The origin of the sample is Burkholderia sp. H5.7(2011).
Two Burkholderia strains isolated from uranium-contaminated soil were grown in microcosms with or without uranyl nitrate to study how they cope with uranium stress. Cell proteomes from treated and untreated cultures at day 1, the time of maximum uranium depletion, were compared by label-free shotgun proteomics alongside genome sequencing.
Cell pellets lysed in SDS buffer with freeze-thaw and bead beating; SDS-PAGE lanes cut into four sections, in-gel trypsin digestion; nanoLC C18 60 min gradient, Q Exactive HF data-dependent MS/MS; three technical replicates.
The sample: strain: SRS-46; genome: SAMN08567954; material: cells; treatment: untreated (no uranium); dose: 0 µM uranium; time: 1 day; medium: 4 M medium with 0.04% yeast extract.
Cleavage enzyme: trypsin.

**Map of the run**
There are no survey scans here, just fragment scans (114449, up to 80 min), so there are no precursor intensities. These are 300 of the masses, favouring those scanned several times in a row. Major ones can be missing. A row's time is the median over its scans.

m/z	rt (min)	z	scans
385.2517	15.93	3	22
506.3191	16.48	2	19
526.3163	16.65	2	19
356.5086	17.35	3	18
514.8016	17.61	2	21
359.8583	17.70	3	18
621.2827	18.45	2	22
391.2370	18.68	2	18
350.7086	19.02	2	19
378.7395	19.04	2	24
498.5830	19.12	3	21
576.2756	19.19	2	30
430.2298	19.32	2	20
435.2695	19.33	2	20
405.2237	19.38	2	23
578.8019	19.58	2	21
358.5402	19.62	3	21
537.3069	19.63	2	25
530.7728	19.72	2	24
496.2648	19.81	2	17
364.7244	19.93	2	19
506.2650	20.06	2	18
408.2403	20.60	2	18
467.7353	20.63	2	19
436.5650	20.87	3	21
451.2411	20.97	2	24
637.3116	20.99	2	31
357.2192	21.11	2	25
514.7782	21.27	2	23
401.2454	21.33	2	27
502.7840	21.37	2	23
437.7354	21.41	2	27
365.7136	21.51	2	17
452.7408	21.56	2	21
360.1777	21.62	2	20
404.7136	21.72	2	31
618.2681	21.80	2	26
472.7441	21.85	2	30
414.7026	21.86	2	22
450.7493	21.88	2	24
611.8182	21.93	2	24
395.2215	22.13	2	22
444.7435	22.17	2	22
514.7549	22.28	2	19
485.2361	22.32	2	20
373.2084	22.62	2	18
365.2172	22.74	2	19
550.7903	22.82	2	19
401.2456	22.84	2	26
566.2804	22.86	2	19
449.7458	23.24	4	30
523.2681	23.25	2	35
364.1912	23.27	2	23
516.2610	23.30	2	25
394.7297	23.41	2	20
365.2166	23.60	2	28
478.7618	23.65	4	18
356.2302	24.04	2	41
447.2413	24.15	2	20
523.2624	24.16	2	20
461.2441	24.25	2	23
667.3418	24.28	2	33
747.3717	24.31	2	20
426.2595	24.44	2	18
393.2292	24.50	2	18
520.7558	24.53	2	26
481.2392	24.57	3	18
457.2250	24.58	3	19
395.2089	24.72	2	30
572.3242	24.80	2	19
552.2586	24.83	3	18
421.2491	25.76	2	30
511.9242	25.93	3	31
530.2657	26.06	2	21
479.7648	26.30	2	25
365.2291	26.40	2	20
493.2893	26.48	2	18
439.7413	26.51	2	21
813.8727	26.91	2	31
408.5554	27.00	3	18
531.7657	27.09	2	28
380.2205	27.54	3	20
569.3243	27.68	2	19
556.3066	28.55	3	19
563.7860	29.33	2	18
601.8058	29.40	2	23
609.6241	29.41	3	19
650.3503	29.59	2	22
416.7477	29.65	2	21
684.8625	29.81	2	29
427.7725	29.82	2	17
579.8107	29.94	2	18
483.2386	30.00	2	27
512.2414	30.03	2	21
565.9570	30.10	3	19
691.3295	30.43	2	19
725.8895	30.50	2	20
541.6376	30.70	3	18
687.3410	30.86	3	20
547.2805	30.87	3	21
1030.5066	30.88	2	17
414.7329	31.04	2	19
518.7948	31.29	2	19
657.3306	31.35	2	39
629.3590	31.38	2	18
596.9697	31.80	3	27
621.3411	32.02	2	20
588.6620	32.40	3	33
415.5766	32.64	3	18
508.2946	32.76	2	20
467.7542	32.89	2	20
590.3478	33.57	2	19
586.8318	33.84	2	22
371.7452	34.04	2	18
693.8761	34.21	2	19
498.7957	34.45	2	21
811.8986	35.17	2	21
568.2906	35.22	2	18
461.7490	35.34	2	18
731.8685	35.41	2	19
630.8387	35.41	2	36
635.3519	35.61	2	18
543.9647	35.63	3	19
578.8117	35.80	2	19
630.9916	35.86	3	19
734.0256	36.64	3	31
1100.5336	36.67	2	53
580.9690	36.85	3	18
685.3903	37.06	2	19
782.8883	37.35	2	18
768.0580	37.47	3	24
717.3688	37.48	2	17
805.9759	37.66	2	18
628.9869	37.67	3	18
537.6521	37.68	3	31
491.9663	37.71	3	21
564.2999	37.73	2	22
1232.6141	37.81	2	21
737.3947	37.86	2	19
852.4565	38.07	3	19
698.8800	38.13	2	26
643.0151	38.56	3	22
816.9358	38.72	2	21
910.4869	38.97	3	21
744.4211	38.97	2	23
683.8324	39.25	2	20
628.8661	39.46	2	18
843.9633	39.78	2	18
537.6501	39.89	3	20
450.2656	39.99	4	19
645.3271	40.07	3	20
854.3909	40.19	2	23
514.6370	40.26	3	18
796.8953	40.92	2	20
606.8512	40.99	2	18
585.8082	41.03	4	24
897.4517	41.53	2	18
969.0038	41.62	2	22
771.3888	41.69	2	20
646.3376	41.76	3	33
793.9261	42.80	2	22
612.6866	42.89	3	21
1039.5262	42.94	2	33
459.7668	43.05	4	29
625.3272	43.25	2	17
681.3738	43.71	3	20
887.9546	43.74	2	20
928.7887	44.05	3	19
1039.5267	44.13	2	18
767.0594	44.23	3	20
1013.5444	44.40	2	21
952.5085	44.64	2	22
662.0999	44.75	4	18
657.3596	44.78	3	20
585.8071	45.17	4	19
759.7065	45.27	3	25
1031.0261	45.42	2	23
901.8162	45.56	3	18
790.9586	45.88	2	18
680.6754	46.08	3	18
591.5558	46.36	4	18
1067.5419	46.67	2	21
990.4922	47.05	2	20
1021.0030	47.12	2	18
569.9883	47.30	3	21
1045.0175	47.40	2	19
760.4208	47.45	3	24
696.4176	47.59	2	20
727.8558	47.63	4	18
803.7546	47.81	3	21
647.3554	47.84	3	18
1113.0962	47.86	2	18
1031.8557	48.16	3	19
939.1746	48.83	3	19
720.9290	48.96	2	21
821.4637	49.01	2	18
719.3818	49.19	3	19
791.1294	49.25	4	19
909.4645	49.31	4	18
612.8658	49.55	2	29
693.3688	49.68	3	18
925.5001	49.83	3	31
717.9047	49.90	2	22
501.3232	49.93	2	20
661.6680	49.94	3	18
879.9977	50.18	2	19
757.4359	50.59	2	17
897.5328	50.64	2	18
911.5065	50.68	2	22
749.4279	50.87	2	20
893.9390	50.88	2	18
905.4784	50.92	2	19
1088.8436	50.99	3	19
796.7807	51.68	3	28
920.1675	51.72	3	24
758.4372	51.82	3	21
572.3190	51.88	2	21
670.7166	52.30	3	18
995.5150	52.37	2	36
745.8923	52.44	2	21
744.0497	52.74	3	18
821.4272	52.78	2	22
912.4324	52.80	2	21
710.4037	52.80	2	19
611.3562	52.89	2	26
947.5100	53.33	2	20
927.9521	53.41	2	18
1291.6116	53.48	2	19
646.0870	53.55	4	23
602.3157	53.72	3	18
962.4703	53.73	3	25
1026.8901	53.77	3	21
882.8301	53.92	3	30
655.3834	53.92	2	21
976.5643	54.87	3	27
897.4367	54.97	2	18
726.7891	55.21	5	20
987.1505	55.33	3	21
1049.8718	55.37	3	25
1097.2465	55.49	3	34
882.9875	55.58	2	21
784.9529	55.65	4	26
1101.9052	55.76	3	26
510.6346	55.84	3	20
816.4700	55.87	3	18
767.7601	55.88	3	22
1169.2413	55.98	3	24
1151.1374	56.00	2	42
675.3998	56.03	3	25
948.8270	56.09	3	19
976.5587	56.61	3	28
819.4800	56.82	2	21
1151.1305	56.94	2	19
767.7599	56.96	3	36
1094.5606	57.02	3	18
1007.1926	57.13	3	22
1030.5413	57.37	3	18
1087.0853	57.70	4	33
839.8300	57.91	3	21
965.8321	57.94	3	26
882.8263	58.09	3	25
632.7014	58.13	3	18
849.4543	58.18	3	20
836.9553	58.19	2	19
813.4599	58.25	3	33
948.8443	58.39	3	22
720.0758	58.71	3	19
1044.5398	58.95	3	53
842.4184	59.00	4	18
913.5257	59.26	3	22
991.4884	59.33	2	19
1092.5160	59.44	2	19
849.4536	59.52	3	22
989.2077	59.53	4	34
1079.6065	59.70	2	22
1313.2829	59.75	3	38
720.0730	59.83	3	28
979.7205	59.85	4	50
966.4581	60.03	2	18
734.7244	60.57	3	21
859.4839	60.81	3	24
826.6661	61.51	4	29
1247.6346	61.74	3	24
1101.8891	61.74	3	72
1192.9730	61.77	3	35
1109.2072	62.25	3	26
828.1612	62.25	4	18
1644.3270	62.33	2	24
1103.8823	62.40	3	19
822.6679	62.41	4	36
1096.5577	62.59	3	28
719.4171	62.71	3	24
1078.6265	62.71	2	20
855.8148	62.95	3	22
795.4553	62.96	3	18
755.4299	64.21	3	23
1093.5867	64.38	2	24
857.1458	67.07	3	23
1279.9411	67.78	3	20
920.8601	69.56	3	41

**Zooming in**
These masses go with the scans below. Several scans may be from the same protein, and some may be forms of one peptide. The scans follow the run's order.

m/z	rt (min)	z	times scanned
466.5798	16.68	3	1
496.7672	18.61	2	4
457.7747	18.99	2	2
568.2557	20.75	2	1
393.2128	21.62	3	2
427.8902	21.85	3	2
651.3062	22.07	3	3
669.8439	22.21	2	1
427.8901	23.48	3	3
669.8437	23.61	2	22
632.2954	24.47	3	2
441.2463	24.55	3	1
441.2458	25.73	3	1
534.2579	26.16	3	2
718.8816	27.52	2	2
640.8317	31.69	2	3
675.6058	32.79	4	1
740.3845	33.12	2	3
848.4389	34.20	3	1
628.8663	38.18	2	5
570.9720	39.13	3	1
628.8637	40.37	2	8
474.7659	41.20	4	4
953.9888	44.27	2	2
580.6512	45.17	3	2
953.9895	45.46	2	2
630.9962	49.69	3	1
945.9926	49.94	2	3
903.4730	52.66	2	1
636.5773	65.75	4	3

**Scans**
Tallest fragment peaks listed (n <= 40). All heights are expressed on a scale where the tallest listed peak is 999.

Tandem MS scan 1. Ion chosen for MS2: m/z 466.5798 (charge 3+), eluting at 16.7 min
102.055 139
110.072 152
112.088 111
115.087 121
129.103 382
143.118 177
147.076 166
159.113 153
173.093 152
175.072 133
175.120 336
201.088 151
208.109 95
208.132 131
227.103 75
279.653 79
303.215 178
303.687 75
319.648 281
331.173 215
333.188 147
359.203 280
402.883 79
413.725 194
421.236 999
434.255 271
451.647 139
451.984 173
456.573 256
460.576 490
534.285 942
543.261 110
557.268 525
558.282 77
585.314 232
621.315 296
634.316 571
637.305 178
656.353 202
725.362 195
Peptide matches:
1) SSRPEPAASRPSR: very high, 99%
Protein: GTP cyclohydrolase 1 (folE, A0A102KH21, Burkholderia ubonensis)
Ion assignments:
421.236  y8++
534.285  y10++
557.268  b5
460.576  parent-H2O+++
175.120  y1
359.203  y3
585.314  y5-NH3
331.173  b3
656.353  y6-NH3
725.362  b7
147.076  a2
102.055  imm E
175.072  b2
112.088  imm R-NH3
227.103  internal PE

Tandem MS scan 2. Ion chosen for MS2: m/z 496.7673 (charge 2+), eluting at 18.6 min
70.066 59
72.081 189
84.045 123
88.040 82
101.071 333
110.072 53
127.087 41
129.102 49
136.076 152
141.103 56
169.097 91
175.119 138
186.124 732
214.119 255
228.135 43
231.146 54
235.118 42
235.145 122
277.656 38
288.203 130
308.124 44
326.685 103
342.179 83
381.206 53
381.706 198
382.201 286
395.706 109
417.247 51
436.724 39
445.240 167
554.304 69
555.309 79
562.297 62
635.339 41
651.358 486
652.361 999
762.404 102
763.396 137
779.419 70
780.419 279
Peptide matches:
1) NVQPHELR: very high, 99%
Protein: Bifunctional purine biosynthesis protein PurH (purH, A0AB73FW95, Burkholderia ubonensis)
Ion assignments:
186.124  a2
651.358  y5
101.071  imm Q
214.119  b2
72.081  imm V
175.119  y1
288.203  y2
84.045  imm E-H2O
342.179  b3
779.419  y6
554.304  y4
70.066  imm P
381.206  y6-H2O++
110.072  imm H
417.247  y3
228.135  internal VQ
235.118  internal PH
277.656  y4++

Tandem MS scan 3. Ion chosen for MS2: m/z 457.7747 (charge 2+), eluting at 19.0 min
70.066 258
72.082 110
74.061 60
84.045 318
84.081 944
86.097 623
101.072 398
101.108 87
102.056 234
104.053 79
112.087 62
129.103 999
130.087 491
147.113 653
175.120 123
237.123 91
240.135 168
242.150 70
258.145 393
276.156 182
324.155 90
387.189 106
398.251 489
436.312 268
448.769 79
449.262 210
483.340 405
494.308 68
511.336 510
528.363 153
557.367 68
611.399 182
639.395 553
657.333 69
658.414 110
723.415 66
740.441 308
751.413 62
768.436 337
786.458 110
Peptide matches:
1) RLQIQEK: very high, 99%
Protein: GTP cyclohydrolase 1 (folE, A0A102KH21, Burkholderia ubonensis)
Ion assignments:
129.103  y1-H2O
84.081  imm K-NH3
147.113  y1
86.097  imm L/I
639.395  b5
511.336  b4
130.087  y1-NH3
398.251  b3
483.340  a4
101.072  imm Q
258.145  y2-H2O
768.436  b6
84.045  imm E-H2O
740.441  a6
102.056  imm E
449.262  parent-NH3++
611.399  a5
276.156  y2
387.189  y3-NH3
101.108  imm K
448.769  parent-H2O++
242.150  internal LQ
494.308  b4-NH3
751.413  b6-NH3
112.087  imm R-NH3

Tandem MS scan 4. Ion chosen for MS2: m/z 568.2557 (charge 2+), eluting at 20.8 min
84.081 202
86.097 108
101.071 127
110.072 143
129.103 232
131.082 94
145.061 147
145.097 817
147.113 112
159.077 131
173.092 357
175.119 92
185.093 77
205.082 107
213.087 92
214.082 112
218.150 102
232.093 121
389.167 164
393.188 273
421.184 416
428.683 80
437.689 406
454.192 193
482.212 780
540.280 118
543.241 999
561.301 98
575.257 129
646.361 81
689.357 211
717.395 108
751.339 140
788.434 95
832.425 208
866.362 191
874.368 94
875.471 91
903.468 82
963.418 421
Peptide matches:
1) TAPDAHPGPSDA: very high, 99%
Protein: Thioesterase (WK53_15950, A0AAW3N0T1, Burkholderia ubonensis)
Ion assignments:
543.241  y6
145.097  a2
482.212  y10++
963.418  y10
421.184  internal PDAH
173.092  b2
454.192  internal PGPSD
866.362  y9
389.167  y4
110.072  imm H
751.339  y8
575.257  b6-H2O
205.082  y2
213.087  internal PD
185.093  internal PS

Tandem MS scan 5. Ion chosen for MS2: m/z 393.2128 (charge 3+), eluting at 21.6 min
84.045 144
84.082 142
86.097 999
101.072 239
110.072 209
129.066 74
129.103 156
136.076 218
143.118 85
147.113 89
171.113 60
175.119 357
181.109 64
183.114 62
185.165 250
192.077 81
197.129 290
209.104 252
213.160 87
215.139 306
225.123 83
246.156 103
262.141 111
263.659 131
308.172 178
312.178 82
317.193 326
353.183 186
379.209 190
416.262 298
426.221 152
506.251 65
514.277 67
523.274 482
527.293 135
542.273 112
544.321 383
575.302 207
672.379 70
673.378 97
Peptide matches:
1) AHVAYLPNHR: very high, 99%
Protein: GTP cyclohydrolase 1 (folE, A0A102KH21, Burkholderia ubonensis)
Ion assignments:
86.097  imm L/I
523.274  y4
175.119  y1
209.104  b2
136.076  imm Y
110.072  imm H
379.209  b4
308.172  b3
426.221  y3
542.273  b5
262.141  y4++
143.118  internal VA-CO
312.178  y2
514.277  a5
506.251  y4-NH3
181.109  a2
171.113  internal VA

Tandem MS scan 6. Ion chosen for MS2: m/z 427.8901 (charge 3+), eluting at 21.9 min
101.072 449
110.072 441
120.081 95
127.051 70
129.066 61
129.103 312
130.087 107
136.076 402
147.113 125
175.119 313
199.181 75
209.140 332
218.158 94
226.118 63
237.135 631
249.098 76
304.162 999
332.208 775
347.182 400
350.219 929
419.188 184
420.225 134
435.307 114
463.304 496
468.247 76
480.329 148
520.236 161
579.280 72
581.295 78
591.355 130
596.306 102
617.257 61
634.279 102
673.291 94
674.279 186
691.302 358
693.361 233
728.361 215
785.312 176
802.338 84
Peptide matches:
1) HVLIQGNTDER: very high, 99%
Protein: Peptidoglycan-associated lipoprotein (pal, A0A125EMI3, Burkholderia ubonensis)
Ion assignments:
304.162  y2
350.219  b3
332.208  b3-H2O
237.135  b2
463.304  b4
101.072  imm Q
110.072  imm H
691.302  y6
209.140  a2
175.119  y1
674.279  y6-NH3
419.188  y3
520.236  y4
435.307  a4
634.279  y5
673.291  y6-H2O
802.338  y7-NH3
617.257  y5-NH3

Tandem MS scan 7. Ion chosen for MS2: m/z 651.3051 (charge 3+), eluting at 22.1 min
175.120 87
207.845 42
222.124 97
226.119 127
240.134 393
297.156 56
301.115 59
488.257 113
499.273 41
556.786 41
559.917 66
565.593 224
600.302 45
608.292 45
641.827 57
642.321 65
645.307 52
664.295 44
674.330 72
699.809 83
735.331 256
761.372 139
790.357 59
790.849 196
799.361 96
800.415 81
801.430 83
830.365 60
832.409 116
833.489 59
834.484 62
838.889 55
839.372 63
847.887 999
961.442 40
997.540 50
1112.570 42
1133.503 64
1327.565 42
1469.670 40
Peptide matches:
1) EKPQAAGHD(+57.02)EASWAQNR: low, 55%
2) EKPQAAGHDE(+57.02)ASWAQNR: very low, 30%
3) EKPQAAGH(+57.02)DEASWAQNR: very low, 5%
The fragments leave the site open.
Protein: Peptidoglycan-associated lipoprotein (pal, A0A125EMI3, Burkholderia ubonensis)
Ion assignments, taking the likeliest candidate:
847.887  y15++
240.134  b2-H2O
735.331  y13++
565.593  y15+++
790.849  y14-NH3++
761.372  y6
226.119  internal PQ
832.409  y7
488.257  y4
799.361  y14++
175.120  y1
699.809  y12++
674.330  y5
1133.503  y9
839.372  y15-NH3++
790.357  y14-H2O++
297.156  internal PQA
838.889  y15-H2O++
645.307  parent-H2O+++
608.292  y16+++
664.295  y11++
1327.565  y11
961.442  y8
1469.670  y13

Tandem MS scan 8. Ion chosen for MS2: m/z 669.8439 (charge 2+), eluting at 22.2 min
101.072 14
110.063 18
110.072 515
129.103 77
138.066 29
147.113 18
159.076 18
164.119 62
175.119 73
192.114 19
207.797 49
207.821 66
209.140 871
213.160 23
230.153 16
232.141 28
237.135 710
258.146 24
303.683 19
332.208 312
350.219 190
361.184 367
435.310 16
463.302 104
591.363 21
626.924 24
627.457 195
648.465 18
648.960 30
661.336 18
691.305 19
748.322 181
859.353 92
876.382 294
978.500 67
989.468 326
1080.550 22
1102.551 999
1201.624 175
Compared with scan 6, this peptide measures about 57.02 Da heavier. The peaks in common include that scan's b2, b3, b4 and y1. Moved by the same mass: that scan's y2 to 361.184, y5 to 691.305, y6 to 748.322.
Peptide matches:
1) HVLIQGNTDE(+57.02)R: moderate, 75%
Protein: Peptidoglycan-associated lipoprotein (pal, A0A125EMI3, Burkholderia ubonensis), if the peptide is right
Ion assignments:
1102.551  y9
209.140  a2
237.135  b2
110.072  imm H
361.184  y2
989.468  y8
332.208  b3-H2O
876.382  y7
350.219  b3
748.322  y6
1201.624  y10
463.302  b4
859.353  y7-NH3
175.119  y1
978.500  b9
213.160  internal VL
591.363  b5
691.305  y5
661.336  parent-NH3++
435.310  a4
101.072  imm Q

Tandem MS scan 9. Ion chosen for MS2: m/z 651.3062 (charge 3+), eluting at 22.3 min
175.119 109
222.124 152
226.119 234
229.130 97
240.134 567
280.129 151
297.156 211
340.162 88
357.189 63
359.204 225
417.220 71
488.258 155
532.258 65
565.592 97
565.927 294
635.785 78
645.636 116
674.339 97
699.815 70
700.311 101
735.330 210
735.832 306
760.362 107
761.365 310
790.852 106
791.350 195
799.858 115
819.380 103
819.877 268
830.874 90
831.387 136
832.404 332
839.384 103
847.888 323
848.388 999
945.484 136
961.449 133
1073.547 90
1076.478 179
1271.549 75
Peptide matches:
1) EKPQAAGH(+57.02)DEASWAQNR: moderate, 70%
Protein: Peptidoglycan-associated lipoprotein (pal, A0A125EMI3, Burkholderia ubonensis), if the peptide is right
Ion assignments:
240.134  b2-H2O
832.404  y7
847.888  y15++
761.365  y6
735.832  y13++ isotope
226.119  internal PQ
297.156  internal PQA
735.330  y13++
791.350  y14-NH3++ isotope
1076.478  y9
488.258  y4
961.449  y8
645.636  parent-NH3+++
175.119  y1
790.852  y14-NH3++
700.311  y12++ isotope
674.339  y5
565.592  y15+++
635.785  y10++
417.220  y3
699.815  y12++

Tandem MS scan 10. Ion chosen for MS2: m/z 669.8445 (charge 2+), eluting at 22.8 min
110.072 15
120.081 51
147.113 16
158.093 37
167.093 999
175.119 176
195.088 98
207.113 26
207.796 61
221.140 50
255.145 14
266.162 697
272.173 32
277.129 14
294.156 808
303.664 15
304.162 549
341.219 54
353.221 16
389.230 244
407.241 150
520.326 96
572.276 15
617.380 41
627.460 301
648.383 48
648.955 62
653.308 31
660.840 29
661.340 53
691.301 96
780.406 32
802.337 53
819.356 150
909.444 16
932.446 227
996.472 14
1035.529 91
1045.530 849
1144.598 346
Compared with scan 6, the neutral mass is about 57.03 Da heavier. Shared peaks include that scan's y1, y2 and y6. Shifted by that mass: scan 6's b2 to 294.156, b3 to 407.241, b4 to 520.326.
Peptide matches:
1) H(+57.02)VLIQGNTDER: moderate, 80%
2) (+57.02)-HVLIQGNTDER: very low, 10%
The fragments leave the site open.
Protein: Peptidoglycan-associated lipoprotein (pal, A0A125EMI3, Burkholderia ubonensis)
Ion assignments, taking the likeliest candidate:
167.093  a1
1045.530  y9
294.156  b2
266.162  a2
304.162  y2
1144.598  y10
389.230  b3-H2O
932.446  y8
175.119  y1
819.356  y7
407.241  b3
691.301  y6
520.326  b4
1035.529  b9
802.337  y7-NH3
648.383  b5
158.093  y1-NH3
660.840  parent-H2O++
110.072  imm H

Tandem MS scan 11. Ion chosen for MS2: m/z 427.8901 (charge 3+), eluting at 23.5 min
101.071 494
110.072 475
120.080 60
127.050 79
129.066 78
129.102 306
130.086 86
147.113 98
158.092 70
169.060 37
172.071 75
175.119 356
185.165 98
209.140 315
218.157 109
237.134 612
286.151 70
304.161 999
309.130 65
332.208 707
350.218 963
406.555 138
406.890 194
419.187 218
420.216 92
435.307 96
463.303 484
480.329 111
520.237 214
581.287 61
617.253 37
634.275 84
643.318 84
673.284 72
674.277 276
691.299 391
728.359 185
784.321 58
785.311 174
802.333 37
The same precursor as scan 6, but 2 min later. The peaks in common include scan 6's b3, b4, y1, y2, y3, y4, y5 and y6.
Peptide matches:
1) HVLIQGNTDER: very high, 99%
Protein: Peptidoglycan-associated lipoprotein (pal, A0A125EMI3, Burkholderia ubonensis)
Ion assignments:
304.161  y2
350.218  b3
332.208  b3-H2O
237.134  b2
101.071  imm Q
463.303  b4
110.072  imm H
691.299  y6
175.119  y1
209.140  a2
674.277  y6-NH3
419.187  y3
520.237  y4
435.307  a4
634.275  y5
172.071  internal GN
673.284  y6-H2O
158.092  y1-NH3
286.151  y2-H2O
309.130  y5-NH3++
617.253  y5-NH3
802.333  y7-NH3

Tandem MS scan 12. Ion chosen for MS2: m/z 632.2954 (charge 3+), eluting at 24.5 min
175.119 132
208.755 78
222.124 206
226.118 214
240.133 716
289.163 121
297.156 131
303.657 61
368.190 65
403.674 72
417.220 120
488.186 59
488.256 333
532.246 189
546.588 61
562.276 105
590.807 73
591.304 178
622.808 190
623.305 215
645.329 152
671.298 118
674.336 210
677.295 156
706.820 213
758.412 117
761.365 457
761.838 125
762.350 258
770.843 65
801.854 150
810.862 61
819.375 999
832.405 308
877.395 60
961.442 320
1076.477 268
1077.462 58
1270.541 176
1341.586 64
Peptide matches:
1) EKPQAAGHDEASWAQNR: very high, 99%
Protein: Peptidoglycan-associated lipoprotein (pal, A0A125EMI3, Burkholderia ubonensis)
Ion assignments:
819.375  y15++
240.133  b2-H2O
761.365  y6
488.256  y4
961.442  y8
832.405  y7
1076.477  y9
762.350  y14-NH3++
226.118  internal PQ
706.820  y13++
674.336  y5
532.246  b10++
1270.541  y11
175.119  y1
297.156  internal PQA
761.838  y14-H2O++
289.163  y2
417.220  y3
671.298  y12++
562.276  internal PQAAGH
770.843  y14++
368.190  internal PQAA
1341.586  y12
546.588  y15+++
810.862  y15-NH3++

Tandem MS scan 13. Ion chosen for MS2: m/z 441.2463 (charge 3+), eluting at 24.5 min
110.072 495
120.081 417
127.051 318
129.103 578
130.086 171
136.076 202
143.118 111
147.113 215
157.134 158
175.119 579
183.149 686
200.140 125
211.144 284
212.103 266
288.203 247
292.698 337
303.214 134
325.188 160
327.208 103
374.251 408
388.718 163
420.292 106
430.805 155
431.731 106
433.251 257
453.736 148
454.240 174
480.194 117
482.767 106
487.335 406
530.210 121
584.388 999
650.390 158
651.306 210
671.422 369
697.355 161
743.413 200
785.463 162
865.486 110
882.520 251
Peptide matches:
1) PLNDPNSPLAKR: very high, 99%
Protein: Peptidoglycan-associated lipoprotein (pal, A0A125EMI3, Burkholderia ubonensis)
Ion assignments:
584.388  y5
183.149  a2
175.119  y1
374.251  y3
487.335  y4
671.422  y6
292.698  y5++
211.144  b2
212.103  internal PN
433.251  y8-NH3++
882.520  y8
651.306  b6
785.463  y7
325.188  b3
303.214  y2
200.140  internal AK
865.486  y8-NH3
327.208  y6-H2O++

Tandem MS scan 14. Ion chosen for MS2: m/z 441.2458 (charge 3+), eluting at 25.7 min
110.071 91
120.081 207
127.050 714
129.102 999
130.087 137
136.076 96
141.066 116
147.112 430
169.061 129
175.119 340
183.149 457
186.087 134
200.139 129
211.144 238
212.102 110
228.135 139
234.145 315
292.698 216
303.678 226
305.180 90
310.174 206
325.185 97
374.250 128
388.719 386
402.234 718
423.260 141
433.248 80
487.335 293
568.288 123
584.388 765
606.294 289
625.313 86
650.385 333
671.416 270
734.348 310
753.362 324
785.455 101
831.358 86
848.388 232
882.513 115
Same precursor as scan 13. Recurring here: scan 13's y1, y3, y4, y5, y5++, y6, y7 and y8.
Peptide matches:
1) PLNDPNSPLAKR: very high, 99%
Protein: Peptidoglycan-associated lipoprotein (pal, A0A125EMI3, Burkholderia ubonensis)
Ion assignments:
584.388  y5
183.149  a2
175.119  y1
487.335  y4
671.416  y6
211.144  b2
292.698  y5++
374.250  y3
882.513  y8
785.455  y7
325.185  b3
433.248  y8-NH3++

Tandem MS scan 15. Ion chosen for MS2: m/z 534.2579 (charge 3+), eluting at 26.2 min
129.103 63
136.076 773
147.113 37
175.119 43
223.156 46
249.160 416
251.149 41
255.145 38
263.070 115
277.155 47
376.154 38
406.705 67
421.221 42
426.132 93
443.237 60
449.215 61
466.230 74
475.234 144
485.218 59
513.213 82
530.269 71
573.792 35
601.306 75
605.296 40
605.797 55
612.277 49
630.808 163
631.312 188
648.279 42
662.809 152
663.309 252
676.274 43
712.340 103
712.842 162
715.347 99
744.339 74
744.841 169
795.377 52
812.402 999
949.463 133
Peptide matches: unknown

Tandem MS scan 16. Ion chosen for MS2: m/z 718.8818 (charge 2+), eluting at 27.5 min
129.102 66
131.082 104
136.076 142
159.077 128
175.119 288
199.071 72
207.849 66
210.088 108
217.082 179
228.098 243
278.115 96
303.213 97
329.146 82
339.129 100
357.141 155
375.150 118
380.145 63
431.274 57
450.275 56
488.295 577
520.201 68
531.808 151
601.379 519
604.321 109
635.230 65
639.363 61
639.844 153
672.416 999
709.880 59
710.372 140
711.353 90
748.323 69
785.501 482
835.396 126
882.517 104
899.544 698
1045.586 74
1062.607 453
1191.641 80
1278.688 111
Peptide matches:
1) GTSEYNLALGQKR: very high, 99%
Protein: Peptidoglycan-associated lipoprotein (pal, A0A125EMI3, Burkholderia ubonensis)
Ion assignments:
672.416  y6
899.544  y8
488.295  y4
601.379  y5
785.501  y7
1062.607  y9
175.119  y1
228.098  b3-H2O
217.082  internal SE
357.141  b4-H2O
639.844  y11++
531.808  y9++
136.076  imm Y
710.372  parent-NH3++
159.077  b2
375.150  b4
1278.688  y11
131.082  a2
882.517  y8-NH3
303.213  y2
278.115  internal YN
1191.641  y10
1045.586  y9-NH3
199.071  internal SE-H2O
748.323  b7-NH3
520.201  b5-H2O
635.230  b6-NH3
380.145  internal SEY
709.880  parent-H2O++
431.274  y3
450.275  y8++

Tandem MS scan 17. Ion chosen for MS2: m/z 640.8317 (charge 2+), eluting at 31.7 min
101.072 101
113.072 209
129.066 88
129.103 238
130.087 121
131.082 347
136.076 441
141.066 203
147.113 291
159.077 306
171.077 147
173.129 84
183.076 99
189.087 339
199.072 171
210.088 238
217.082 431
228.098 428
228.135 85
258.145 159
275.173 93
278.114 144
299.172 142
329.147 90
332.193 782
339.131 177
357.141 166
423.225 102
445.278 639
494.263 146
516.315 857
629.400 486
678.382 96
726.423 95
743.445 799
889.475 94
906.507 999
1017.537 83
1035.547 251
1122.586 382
Relative to scan 16, this peptide measures about 156.10 Da lighter. The peaks in common include that scan's b2. Moved by the same mass: scan 16's y2 to 147.113 (y1 here), y3 to 275.173 (y2 here), y4 to 332.193 (y3 here), y5 to 445.278 (y4 here), y6 to 516.315 (y5 here).
Peptide matches:
1) GTSEYNLALGQK: very high, 99%
Protein: Peptidoglycan-associated lipoprotein (pal, A0A125EMI3, Burkholderia ubonensis)
Ion assignments:
906.507  y8
516.315  y5
743.445  y7
332.193  y3
445.278  y4
629.400  y6
136.076  imm Y
217.082  internal SE
228.098  b3-H2O
1122.586  y10
131.082  a2
189.087  internal TS
159.077  b2
147.113  y1
1035.547  y9
129.103  y1-H2O
141.066  b2-H2O
199.072  internal SE-H2O
357.141  b4-H2O
258.145  y2-NH3
171.077  internal TS-H2O
278.114  internal YN
299.172  internal NLA
130.087  y1-NH3
101.072  imm Q
726.423  y7-NH3
889.475  y8-NH3
275.173  y2
228.135  internal NL
1017.537  y9-H2O

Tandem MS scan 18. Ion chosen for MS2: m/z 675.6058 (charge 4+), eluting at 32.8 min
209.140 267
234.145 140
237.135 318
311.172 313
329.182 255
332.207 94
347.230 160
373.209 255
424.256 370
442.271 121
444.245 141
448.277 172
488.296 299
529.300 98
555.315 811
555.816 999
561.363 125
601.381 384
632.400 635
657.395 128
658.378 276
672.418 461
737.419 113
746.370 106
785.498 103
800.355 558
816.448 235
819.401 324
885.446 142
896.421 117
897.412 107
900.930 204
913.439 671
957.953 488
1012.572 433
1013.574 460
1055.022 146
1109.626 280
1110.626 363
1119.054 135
Compared with scan 16, the neutral mass is about 1262.65 Da heavier. The peaks in common include that scan's y4, y5, y6 and y7.
Peptide matches:
1) HVLIQGNTDERGTSEYNLALGQKR: high, 90%
Protein: Peptidoglycan-associated lipoprotein (pal, A0A125EMI3, Burkholderia ubonensis)
Ion assignments:
957.953  b17++
672.418  y6
601.381  y5
819.401  b15++
237.135  b2
488.296  y4
209.140  a2
900.930  b16++
1055.022  y19++
1119.054  y20++
746.370  y20+++
785.498  y7
332.207  b3-H2O

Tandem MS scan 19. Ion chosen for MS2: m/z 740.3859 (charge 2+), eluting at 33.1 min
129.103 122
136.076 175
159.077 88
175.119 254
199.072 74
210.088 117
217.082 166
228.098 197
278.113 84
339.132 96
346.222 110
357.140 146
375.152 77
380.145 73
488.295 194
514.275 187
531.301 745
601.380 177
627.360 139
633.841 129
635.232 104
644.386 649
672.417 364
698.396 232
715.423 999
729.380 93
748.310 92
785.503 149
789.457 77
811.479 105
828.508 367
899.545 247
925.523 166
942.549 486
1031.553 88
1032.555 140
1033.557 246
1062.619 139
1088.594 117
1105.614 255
Compared with scan 16, the neutral mass is about 43.01 Da heavier. Shared peaks include scan 16's b2, b4 and y1. Shifted by that mass: scan 16's y2 to 346.222, y4 to 531.301, y5 to 644.386, y6 to 715.423, y7 to 828.508.
Peptide matches:
1) GTSEYNLALGQK(+43.01)R: high, 90%
Protein: Peptidoglycan-associated lipoprotein (pal, A0A125EMI3, Burkholderia ubonensis)
Ion assignments:
715.423  y6
531.301  y4
644.386  y5
942.549  y8
828.508  y7
1105.614  y9
175.119  y1
698.396  y6-NH3
228.098  b3-H2O
514.275  y4-NH3
136.076  imm Y
925.523  y8-NH3
217.082  internal SE
357.140  b4-H2O
627.360  y5-NH3
1088.594  y9-NH3
346.222  y2
811.479  y7-NH3
635.232  b6-NH3
748.310  b7-NH3
159.077  b2
278.113  internal YN
375.152  b4
199.072  internal SE-H2O
380.145  internal SEY

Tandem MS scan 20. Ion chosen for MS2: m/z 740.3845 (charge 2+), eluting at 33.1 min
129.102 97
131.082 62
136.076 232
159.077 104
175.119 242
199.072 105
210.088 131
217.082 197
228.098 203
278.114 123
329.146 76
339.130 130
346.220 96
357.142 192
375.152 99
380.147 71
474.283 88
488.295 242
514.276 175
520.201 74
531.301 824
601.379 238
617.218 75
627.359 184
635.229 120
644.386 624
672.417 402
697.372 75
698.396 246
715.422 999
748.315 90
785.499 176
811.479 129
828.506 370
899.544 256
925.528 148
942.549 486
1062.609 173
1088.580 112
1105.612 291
The same precursor as scan 19 and at about the same time. The peaks in common include scan 19's y1, y2, y4, y5, y6, y7, y8 and y9.
Peptide matches:
1) GTSEYNLALGQK(+43.01)R: high, 90%
Protein: Peptidoglycan-associated lipoprotein (pal, A0A125EMI3, Burkholderia ubonensis)
Ion assignments:
715.422  y6
531.301  y4
644.386  y5
942.549  y8
828.506  y7
1105.612  y9
698.396  y6-NH3
175.119  y1
136.076  imm Y
228.098  b3-H2O
217.082  internal SE
357.142  b4-H2O
627.359  y5-NH3
514.276  y4-NH3
925.528  y8-NH3
811.479  y7-NH3
278.114  internal YN
635.229  b6-NH3
1088.580  y9-NH3
199.072  internal SE-H2O
159.077  b2
375.152  b4
346.220  y2
748.315  b7-NH3
474.283  y3
520.201  b5-H2O
380.147  internal SEY
131.082  a2

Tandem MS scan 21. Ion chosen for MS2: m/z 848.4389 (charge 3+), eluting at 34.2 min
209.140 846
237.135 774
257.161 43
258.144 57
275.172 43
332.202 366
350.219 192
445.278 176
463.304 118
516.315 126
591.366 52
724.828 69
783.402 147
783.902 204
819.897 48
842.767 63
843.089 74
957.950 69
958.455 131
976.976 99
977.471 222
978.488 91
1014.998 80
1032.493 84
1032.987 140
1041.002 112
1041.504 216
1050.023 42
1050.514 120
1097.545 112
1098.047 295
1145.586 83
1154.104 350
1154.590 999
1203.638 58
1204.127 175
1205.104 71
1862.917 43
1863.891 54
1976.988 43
Relative to scan 18, the neutral mass is about 156.10 Da lighter. Shared peaks include that scan's b2 and b17++. Shifted by that mass, divided by the ion's charge: scan 18's y5 to 445.278 (y4 here), y6 to 516.315 (y5 here), y19++ to 976.976 (y18++ here), y20++ to 1041.002 (y19++ here).
Peptide matches:
1) HVLIQGNTDERGTSEYNLALGQK: high, 90%
Protein: Peptidoglycan-associated lipoprotein (pal, A0A125EMI3, Burkholderia ubonensis)
Ion assignments:
209.140  a2
237.135  b2
1098.047  b20-NH3++
977.471  y18++ isotope
1041.504  b19-NH3++
783.902  y14++ isotope
350.219  b3
445.278  y4
783.402  y14++
1032.987  y19-NH3++ isotope
958.455  b17++ isotope
516.315  y5
463.304  b4
1041.002  y19++
1097.545  y20++
976.976  y18++
1032.493  y19-NH3++
1145.586  y21-NH3++
957.950  b17++
842.767  parent-NH3+++
258.144  y2-NH3
591.366  b5
275.172  y2
257.161  y2-H2O
1050.023  b19++

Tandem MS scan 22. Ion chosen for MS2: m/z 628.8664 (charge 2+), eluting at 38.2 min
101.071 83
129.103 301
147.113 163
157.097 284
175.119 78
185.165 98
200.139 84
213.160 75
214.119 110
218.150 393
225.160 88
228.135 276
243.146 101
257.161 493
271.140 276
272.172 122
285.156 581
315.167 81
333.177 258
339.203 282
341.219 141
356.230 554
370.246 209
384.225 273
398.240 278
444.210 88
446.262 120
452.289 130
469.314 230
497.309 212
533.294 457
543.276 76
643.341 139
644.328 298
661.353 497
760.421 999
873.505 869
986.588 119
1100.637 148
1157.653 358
Peptide matches:
1) VGGGLLVQSLDAK: very high, 99%
Protein: Bifunctional purine biosynthesis protein PurH (purH, A0AB73FW95, Burkholderia ubonensis)
Ion assignments:
760.421  y7
873.505  y8
285.156  internal GGGL
356.230  a5
661.353  y6
533.294  y5
218.150  y2
1157.653  y12
129.103  a2
644.328  y6-NH3
157.097  b2
271.140  b4
228.135  internal VQ
384.225  b5
333.177  y3
469.314  a6
497.309  b6
147.113  y1
1100.637  y11
341.219  internal LVQ
643.341  y6-H2O
446.262  y4
986.588  y9
214.119  b3
243.146  a4
185.165  internal LV-CO
444.210  internal QSLD
200.139  y2-H2O
101.071  imm Q
315.167  y3-H2O
213.160  internal LV

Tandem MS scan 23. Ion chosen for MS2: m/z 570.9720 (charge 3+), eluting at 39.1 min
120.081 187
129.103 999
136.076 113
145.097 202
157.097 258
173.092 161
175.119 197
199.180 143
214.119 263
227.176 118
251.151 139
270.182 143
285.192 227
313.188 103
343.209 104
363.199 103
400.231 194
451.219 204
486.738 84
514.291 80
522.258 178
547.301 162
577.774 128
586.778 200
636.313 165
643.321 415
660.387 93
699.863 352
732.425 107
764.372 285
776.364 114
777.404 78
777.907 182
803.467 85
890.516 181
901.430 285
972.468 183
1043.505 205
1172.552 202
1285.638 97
Peptide matches:
1) GVGVILEAAHQC(+57.02)ISTR: very high, 99%
Protein: GTP cyclohydrolase 1 (folE, A0A102KH21, Burkholderia ubonensis)
Ion assignments:
129.103  a2
643.321  y11++
699.863  y12++
901.430  y7
764.372  y6
214.119  b3
157.097  b2
285.192  a4
1043.505  y9
451.219  y7++
1172.552  y10
586.778  y10++
175.119  y1
972.468  y8
777.907  y14++
522.258  y9++
636.313  y5
199.180  internal IL-CO
270.182  internal GVI
577.774  y10-H2O++
227.176  internal IL
363.199  y3
313.188  b4
1285.638  y11
486.738  y8++

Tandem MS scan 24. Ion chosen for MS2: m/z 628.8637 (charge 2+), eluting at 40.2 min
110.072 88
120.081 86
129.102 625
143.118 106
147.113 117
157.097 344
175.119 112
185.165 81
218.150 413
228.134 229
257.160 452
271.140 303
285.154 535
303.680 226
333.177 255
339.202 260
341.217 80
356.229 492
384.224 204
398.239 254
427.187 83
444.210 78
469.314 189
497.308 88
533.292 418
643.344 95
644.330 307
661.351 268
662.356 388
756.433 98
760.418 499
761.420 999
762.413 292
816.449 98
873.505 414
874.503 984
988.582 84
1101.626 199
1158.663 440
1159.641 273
Same precursor as scan 22, but 2 min later. The peaks in common include that scan's b6, y1, y2, y3, y5, y6, y7 and y8.
Peptide matches:
1) VGGGLLVQSLDAK: very high, 99%
Protein: Bifunctional purine biosynthesis protein PurH (purH, A0AB73FW95, Burkholderia ubonensis)
Ion assignments:
129.102  a2
285.154  internal GGGL
760.418  y7
356.229  a5
533.292  y5
873.505  y8
218.150  y2
157.097  b2
644.330  y6-NH3
271.140  b4
661.351  y6
333.177  y3
228.134  internal GGL
384.224  b5
469.314  a6
147.113  y1
643.344  y6-H2O
497.308  b6
341.217  internal LVQ
444.210  internal QSLD

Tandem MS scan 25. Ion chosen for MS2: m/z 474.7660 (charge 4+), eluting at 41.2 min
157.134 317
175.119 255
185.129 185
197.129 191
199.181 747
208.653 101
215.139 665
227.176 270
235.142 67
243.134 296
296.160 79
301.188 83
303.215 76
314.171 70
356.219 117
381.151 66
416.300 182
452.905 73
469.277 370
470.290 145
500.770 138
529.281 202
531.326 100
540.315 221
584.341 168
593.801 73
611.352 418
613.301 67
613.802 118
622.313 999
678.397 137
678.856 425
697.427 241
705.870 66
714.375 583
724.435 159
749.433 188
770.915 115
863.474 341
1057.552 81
Peptide matches:
1) LLEIALGEGHNAFDLKR: very high, 99%
Protein: Bifunctional purine biosynthesis protein PurH (purH, A0AB73FW95, Burkholderia ubonensis)
Ion assignments:
622.313  y11++
199.181  a2
215.139  internal LE-CO
714.375  y13++
678.856  y12++
863.474  y7
157.134  internal IA-CO
243.134  internal LE
227.176  b2
175.119  y1
529.281  y9++
749.433  y6
185.129  internal IA
416.300  y3
500.770  y8++
678.397  y5
613.802  y11-NH3++
356.219  b3
770.915  y14++
208.653  y3++
531.326  y4
1057.552  y9
296.160  internal EIA-H2O
303.215  y2
593.801  y10++
452.905  y12+++
314.171  internal EIA
381.151  internal GEGH

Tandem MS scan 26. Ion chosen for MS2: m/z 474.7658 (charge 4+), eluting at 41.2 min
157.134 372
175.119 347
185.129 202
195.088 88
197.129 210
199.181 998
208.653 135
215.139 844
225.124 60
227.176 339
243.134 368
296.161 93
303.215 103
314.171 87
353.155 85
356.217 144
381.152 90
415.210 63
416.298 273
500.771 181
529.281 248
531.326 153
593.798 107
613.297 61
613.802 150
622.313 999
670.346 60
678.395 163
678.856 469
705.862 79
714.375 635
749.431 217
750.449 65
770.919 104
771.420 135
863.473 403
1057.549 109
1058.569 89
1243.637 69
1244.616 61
Same precursor as scan 25 and at about the same time. Recurring here: that scan's y8++, y9, y9++, y10++, y11++, y12++, y13++ and y14++.
Peptide matches:
1) LLEIALGEGHNAFDLKR: very high, 99%
Protein: Bifunctional purine biosynthesis protein PurH (purH, A0AB73FW95, Burkholderia ubonensis)
Ion assignments:
622.313  y11++
199.181  a2
215.139  internal LE-CO
714.375  y13++
678.856  y12++
863.473  y7
157.134  internal IA-CO
243.134  internal LE
175.119  y1
227.176  b2
416.298  y3
529.281  y9++
749.431  y6
185.129  internal IA
500.771  y8++
678.395  y5
531.326  y4
613.802  y11-NH3++
356.217  b3
771.420  y14++ isotope
208.653  y3++
1057.549  y9
593.798  y10++
770.919  y14++
303.215  y2
296.161  internal EIA-H2O
381.152  internal GEGH
195.088  internal GH
314.171  internal EIA
705.862  y13-NH3++
415.210  y11+++
225.124  internal LE-H2O
670.346  y12-NH3++

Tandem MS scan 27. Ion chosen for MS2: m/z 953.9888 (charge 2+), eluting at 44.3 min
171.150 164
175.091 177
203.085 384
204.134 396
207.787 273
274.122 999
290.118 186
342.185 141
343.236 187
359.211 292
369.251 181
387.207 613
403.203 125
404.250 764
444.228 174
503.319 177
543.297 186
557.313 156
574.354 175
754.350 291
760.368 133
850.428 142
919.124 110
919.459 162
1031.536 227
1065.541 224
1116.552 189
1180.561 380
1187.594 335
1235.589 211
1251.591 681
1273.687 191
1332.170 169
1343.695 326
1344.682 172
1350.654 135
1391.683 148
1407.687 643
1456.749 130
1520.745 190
Peptide matches:
1) AMALLGVADSQM(+15.99)EAVSLGK: very high, 99%
Protein: Peptidoglycan-associated lipoprotein (pal, A0A125EMI3, Burkholderia ubonensis)
Ion assignments:
274.122  b3
404.250  y4
1251.591  y12
1407.687  y14
387.207  b4
204.134  y2
203.085  b2
1180.561  y11
1187.594  y12-CH4SO
359.211  a4
1065.541  y10
1520.745  y15
1116.552  y11-CH4SO
175.091  a2
503.319  y5
574.354  y6
557.313  b6
850.428  y8
1350.654  y13

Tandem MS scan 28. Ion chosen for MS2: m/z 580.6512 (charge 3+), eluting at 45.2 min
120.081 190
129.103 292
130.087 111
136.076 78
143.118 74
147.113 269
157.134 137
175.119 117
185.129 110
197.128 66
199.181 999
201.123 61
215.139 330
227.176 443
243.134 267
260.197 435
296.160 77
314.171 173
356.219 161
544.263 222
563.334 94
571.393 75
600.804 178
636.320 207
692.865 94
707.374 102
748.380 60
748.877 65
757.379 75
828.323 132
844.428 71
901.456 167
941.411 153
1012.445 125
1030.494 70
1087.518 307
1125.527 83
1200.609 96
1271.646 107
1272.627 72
Relative to scan 26, the neutral mass is about 156.10 Da lighter. Shared peaks include scan 26's b2 and b3. Moved by the same mass, divided by the ion's charge: that scan's y2 to 147.113 (y1 here), y3 to 260.197 (y2 here), y7 to 707.374 (y6 here), y9 to 901.456 (y8 here), y11++ to 544.263 (y10++ here).
Peptide matches:
1) LLEIALGEGHNAFDLK: very high, 99%
Protein: Bifunctional purine biosynthesis protein PurH (purH, A0AB73FW95, Burkholderia ubonensis)
Ion assignments:
199.181  a2
227.176  b2
260.197  y2
215.139  internal LE-CO
1087.518  y10
129.103  y1-H2O
147.113  y1
243.134  internal LE
544.263  y10++
636.320  y12++
120.081  imm F
600.804  y11++
314.171  internal EIA
901.456  y8
356.219  b3
157.134  internal IA-CO
130.087  y1-NH3
185.129  internal IA
1271.646  y12
707.374  y6
1200.609  y11
692.865  y13++
296.160  internal EIA-H2O
757.379  y14++
844.428  y7
1030.494  y9
748.877  y14-NH3++
748.380  y14-H2O++

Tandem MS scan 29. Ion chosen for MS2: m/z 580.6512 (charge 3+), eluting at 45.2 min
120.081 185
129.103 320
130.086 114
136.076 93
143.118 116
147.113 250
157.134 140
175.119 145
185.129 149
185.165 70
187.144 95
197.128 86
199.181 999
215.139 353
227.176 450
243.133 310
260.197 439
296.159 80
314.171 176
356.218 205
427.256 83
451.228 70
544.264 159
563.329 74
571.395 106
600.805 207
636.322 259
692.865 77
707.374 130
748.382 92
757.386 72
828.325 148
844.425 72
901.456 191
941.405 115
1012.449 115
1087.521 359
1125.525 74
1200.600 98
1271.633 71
The same precursor as scan 28 and at about the same time. The peaks in common include that scan's y10, y10++, y11, y11++, y12, y12++, y13++ and y14++.
Peptide matches:
1) LLEIALGEGHNAFDLK: very high, 99%
Protein: Bifunctional purine biosynthesis protein PurH (purH, A0AB73FW95, Burkholderia ubonensis)
Ion assignments:
199.181  a2
227.176  b2
260.197  y2
1087.521  y10
215.139  internal LE-CO
129.103  y1-H2O
243.133  internal LE
636.322  y12++
147.113  y1
600.805  y11++
356.218  b3
901.456  y8
120.081  imm F
314.171  internal EIA
544.264  y10++
185.129  internal IA
157.134  internal IA-CO
707.374  y6
130.086  y1-NH3
1200.600  y11
748.382  y14-H2O++
427.256  internal LEIA
296.159  internal EIA-H2O
692.865  y13++
757.386  y14++
844.425  y7
1271.633  y12
451.228  y8++

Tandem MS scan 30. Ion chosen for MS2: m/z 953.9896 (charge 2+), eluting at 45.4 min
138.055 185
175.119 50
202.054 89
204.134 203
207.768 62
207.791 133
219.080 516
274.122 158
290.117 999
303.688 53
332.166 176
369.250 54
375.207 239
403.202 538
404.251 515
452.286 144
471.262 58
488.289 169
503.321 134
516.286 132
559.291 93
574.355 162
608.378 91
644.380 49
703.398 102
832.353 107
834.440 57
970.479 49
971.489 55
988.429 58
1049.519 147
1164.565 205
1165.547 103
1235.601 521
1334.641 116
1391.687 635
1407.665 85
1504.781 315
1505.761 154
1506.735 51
The same precursor as scan 27. A modification may sit on another residue here, which would move the fragments between the two sites. Recurring here: that scan's y2, y4, y5 and y6.
Peptide matches:
1) AM(+15.99)ALLGVADSQMEAVSLGK: very high, 99%
Protein: Peptidoglycan-associated lipoprotein (pal, A0A125EMI3, Burkholderia ubonensis)
Ion assignments:
290.117  b3
1391.687  y14
403.202  b4
1235.601  y12
219.080  b2
404.251  y4
1504.781  y15
375.207  a4
1164.565  y11
204.134  y2
332.166  internal M(+15.99)AL
488.289  a5
574.355  y6
1049.519  y10
452.286  b5-CH4SO
503.321  y5
516.286  b5
703.398  y7
608.378  b7-CH4SO
834.440  y8

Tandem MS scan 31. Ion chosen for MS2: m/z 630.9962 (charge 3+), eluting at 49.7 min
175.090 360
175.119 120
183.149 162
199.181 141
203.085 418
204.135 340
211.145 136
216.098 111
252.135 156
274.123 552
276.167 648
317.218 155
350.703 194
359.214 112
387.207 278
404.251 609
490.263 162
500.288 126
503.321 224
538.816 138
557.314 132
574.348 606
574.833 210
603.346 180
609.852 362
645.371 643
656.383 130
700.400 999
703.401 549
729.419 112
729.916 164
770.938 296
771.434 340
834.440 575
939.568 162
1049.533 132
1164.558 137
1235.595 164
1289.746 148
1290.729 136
Relative to scan 27, the neutral mass is about 16.00 Da lighter. Recurring here: that scan's b2, b3, b4, b6, y2, y4 and y5. Moved by the same mass: scan 27's y8 to 834.440, y10 to 1049.533, y11 to 1164.558, y12 to 1235.595.
Peptide matches:
1) AMALLGVADSQMEAVSLGK: very high, 99%
Protein: Peptidoglycan-associated lipoprotein (pal, A0A125EMI3, Burkholderia ubonensis)
Ion assignments:
404.251  y4
834.440  y8
274.123  b3
703.401  y7
203.085  b2
175.090  a2
204.135  y2
387.207  b4
503.321  y5
1235.595  y12
317.218  y3
1164.558  y11
1049.533  y10
557.314  b6
656.383  b7
500.288  b5
359.214  a4
216.098  internal SQ
Likely interfering peptide: LVRDTLLQHAAAPATFLPLVDTR, 4+, precursor 630.36. Ions: y1 175.119, y2 276.167, y4 490.263, y5 603.346, y6 700.400, b8 939.568

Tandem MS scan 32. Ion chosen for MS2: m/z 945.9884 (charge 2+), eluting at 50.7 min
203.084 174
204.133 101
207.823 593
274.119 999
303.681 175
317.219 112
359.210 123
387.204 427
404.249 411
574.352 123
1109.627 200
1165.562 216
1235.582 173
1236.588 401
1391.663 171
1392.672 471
Same neutral mass as scan 31, at another charge. The peaks in common include that scan's b2, b3, b4, y2, y3, y4 and y12.
Peptide matches:
1) AMALLGVADSQMEAVSLGK: very high, 99%
Protein: Peptidoglycan-associated lipoprotein (pal, A0A125EMI3, Burkholderia ubonensis)
Ion assignments:
274.119  b3
387.204  b4
404.249  y4
203.084  b2
1235.582  y12
1391.663  y14
574.352  y6
359.210  a4
317.219  y3
204.133  y2

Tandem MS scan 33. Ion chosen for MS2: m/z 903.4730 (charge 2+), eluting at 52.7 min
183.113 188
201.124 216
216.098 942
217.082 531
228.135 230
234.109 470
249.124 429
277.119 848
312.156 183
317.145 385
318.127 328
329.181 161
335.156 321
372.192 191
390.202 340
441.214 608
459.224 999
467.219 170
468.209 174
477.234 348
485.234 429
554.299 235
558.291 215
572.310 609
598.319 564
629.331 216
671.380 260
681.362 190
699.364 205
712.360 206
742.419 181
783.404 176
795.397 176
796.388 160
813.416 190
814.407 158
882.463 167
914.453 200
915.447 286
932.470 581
Peptide matches:
1) EFLSIVANPSSVNLTNT: high, 90%
Protein: GTP cyclohydrolase 1 (folE, A0A102KH21, Burkholderia ubonensis)
Ion assignments:
459.224  b4-H2O
216.098  y2-H2O
277.119  b2
572.310  b5-H2O
932.470  y9
598.319  internal PSSVNL
217.082  y2-NH3
234.109  y2
485.234  internal PSSVN
249.124  a2
317.145  y3-H2O
477.234  b4
390.202  b3
318.127  y3-NH3
335.156  y3
915.447  y9-NH3
671.380  b6-H2O
228.135  internal NL
201.124  internal LS
914.453  y9-H2O
372.192  b3-H2O
183.113  internal LS-H2O
742.419  b7-H2O
329.181  internal NLT

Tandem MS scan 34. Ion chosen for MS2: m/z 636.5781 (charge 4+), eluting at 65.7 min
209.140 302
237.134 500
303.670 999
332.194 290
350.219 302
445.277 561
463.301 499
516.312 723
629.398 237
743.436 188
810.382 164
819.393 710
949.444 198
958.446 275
Same neutral mass as scan 21, in a different charge state, but 32 min later. The peaks in common include scan 21's b2, b3, b4, y4 and y5.
Peptide matches:
1) HVLIQGNTDERGTSEYNLALGQK: high, 90%
Protein: Peptidoglycan-associated lipoprotein (pal, A0A125EMI3, Burkholderia ubonensis)
Ion assignments:
516.312  y5
819.393  b15++
445.277  y4
237.134  b2
463.301  b4
350.219  b3
209.140  a2
332.194  y3
629.398  y6
949.444  b17-NH3++
743.436  y7
810.382  b15-H2O++

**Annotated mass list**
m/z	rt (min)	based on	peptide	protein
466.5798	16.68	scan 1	SSRPEPAASRPSR	folE
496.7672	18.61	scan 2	NVQPHELR	purH
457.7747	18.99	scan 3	RLQIQEK	folE
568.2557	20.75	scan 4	TAPDAHPGPSDA	Thioesterase (A0AAW3N0T1)
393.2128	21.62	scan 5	AHVAYLPNHR	folE
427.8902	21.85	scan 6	HVLIQGNTDER	pal
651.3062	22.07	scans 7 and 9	EKPQAAGH(+57.02)DEASWAQNR (uncertain)	pal, if the peptide is right
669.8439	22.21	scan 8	HVLIQGNTDE(+57.02)R (uncertain)	pal, if the peptide is right
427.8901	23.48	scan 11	HVLIQGNTDER	pal
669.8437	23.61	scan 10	H(+57.02)VLIQGNTDER (site uncertain)	pal
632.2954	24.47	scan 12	EKPQAAGHDEASWAQNR	pal
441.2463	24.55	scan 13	PLNDPNSPLAKR	pal
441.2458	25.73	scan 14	PLNDPNSPLAKR	pal
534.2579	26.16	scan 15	not assigned	-
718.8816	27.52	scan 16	GTSEYNLALGQKR	pal
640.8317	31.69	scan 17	GTSEYNLALGQK	pal
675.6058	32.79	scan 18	HVLIQGNTDERGTSEYNLALGQKR	pal
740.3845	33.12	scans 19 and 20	GTSEYNLALGQK(+43.01)R	pal
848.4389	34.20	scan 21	HVLIQGNTDERGTSEYNLALGQK	pal
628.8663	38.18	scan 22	VGGGLLVQSLDAK	purH
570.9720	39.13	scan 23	GVGVILEAAHQC(+57.02)ISTR	folE
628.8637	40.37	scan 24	VGGGLLVQSLDAK	purH
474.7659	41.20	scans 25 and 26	LLEIALGEGHNAFDLKR	purH
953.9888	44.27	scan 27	AMALLGVADSQM(+15.99)EAVSLGK	pal
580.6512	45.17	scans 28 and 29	LLEIALGEGHNAFDLK	purH
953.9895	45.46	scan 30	AM(+15.99)ALLGVADSQMEAVSLGK	pal
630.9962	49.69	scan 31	AMALLGVADSQMEAVSLGK	pal
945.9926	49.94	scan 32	AMALLGVADSQMEAVSLGK	pal
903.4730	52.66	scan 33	EFLSIVANPSSVNLTNT	folE
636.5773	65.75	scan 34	HVLIQGNTDERGTSEYNLALGQK	pal

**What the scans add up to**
- Scans 1, 3, 5, 23 and 33: 5 peptides of GTP cyclohydrolase 1 (folE, A0A102KH21, Burkholderia ubonensis). These scans cover residues 5-17, 102-111, 128-134, 151-166 and 193-209 of its 209 residues.
- Scans 2, 22, 24, 25, 26, 28 and 29: 4 peptides of Bifunctional purine biosynthesis protein PurH (purH, A0AB73FW95, Burkholderia ubonensis). These scans cover residues 357-394 of its 521 residues.
- Scans 6, 7, 10, 11, 12, 13, 14, 16, 17, 18, 19, 20, 21, 27, 30, 31, 32 and 34: 8 peptides of Peptidoglycan-associated lipoprotein (pal, A0A125EMI3, Burkholderia ubonensis). These scans cover residues 52-63, 96-119 and 126-161 of its 169 residues. Scans 8 and 9 may belong here too.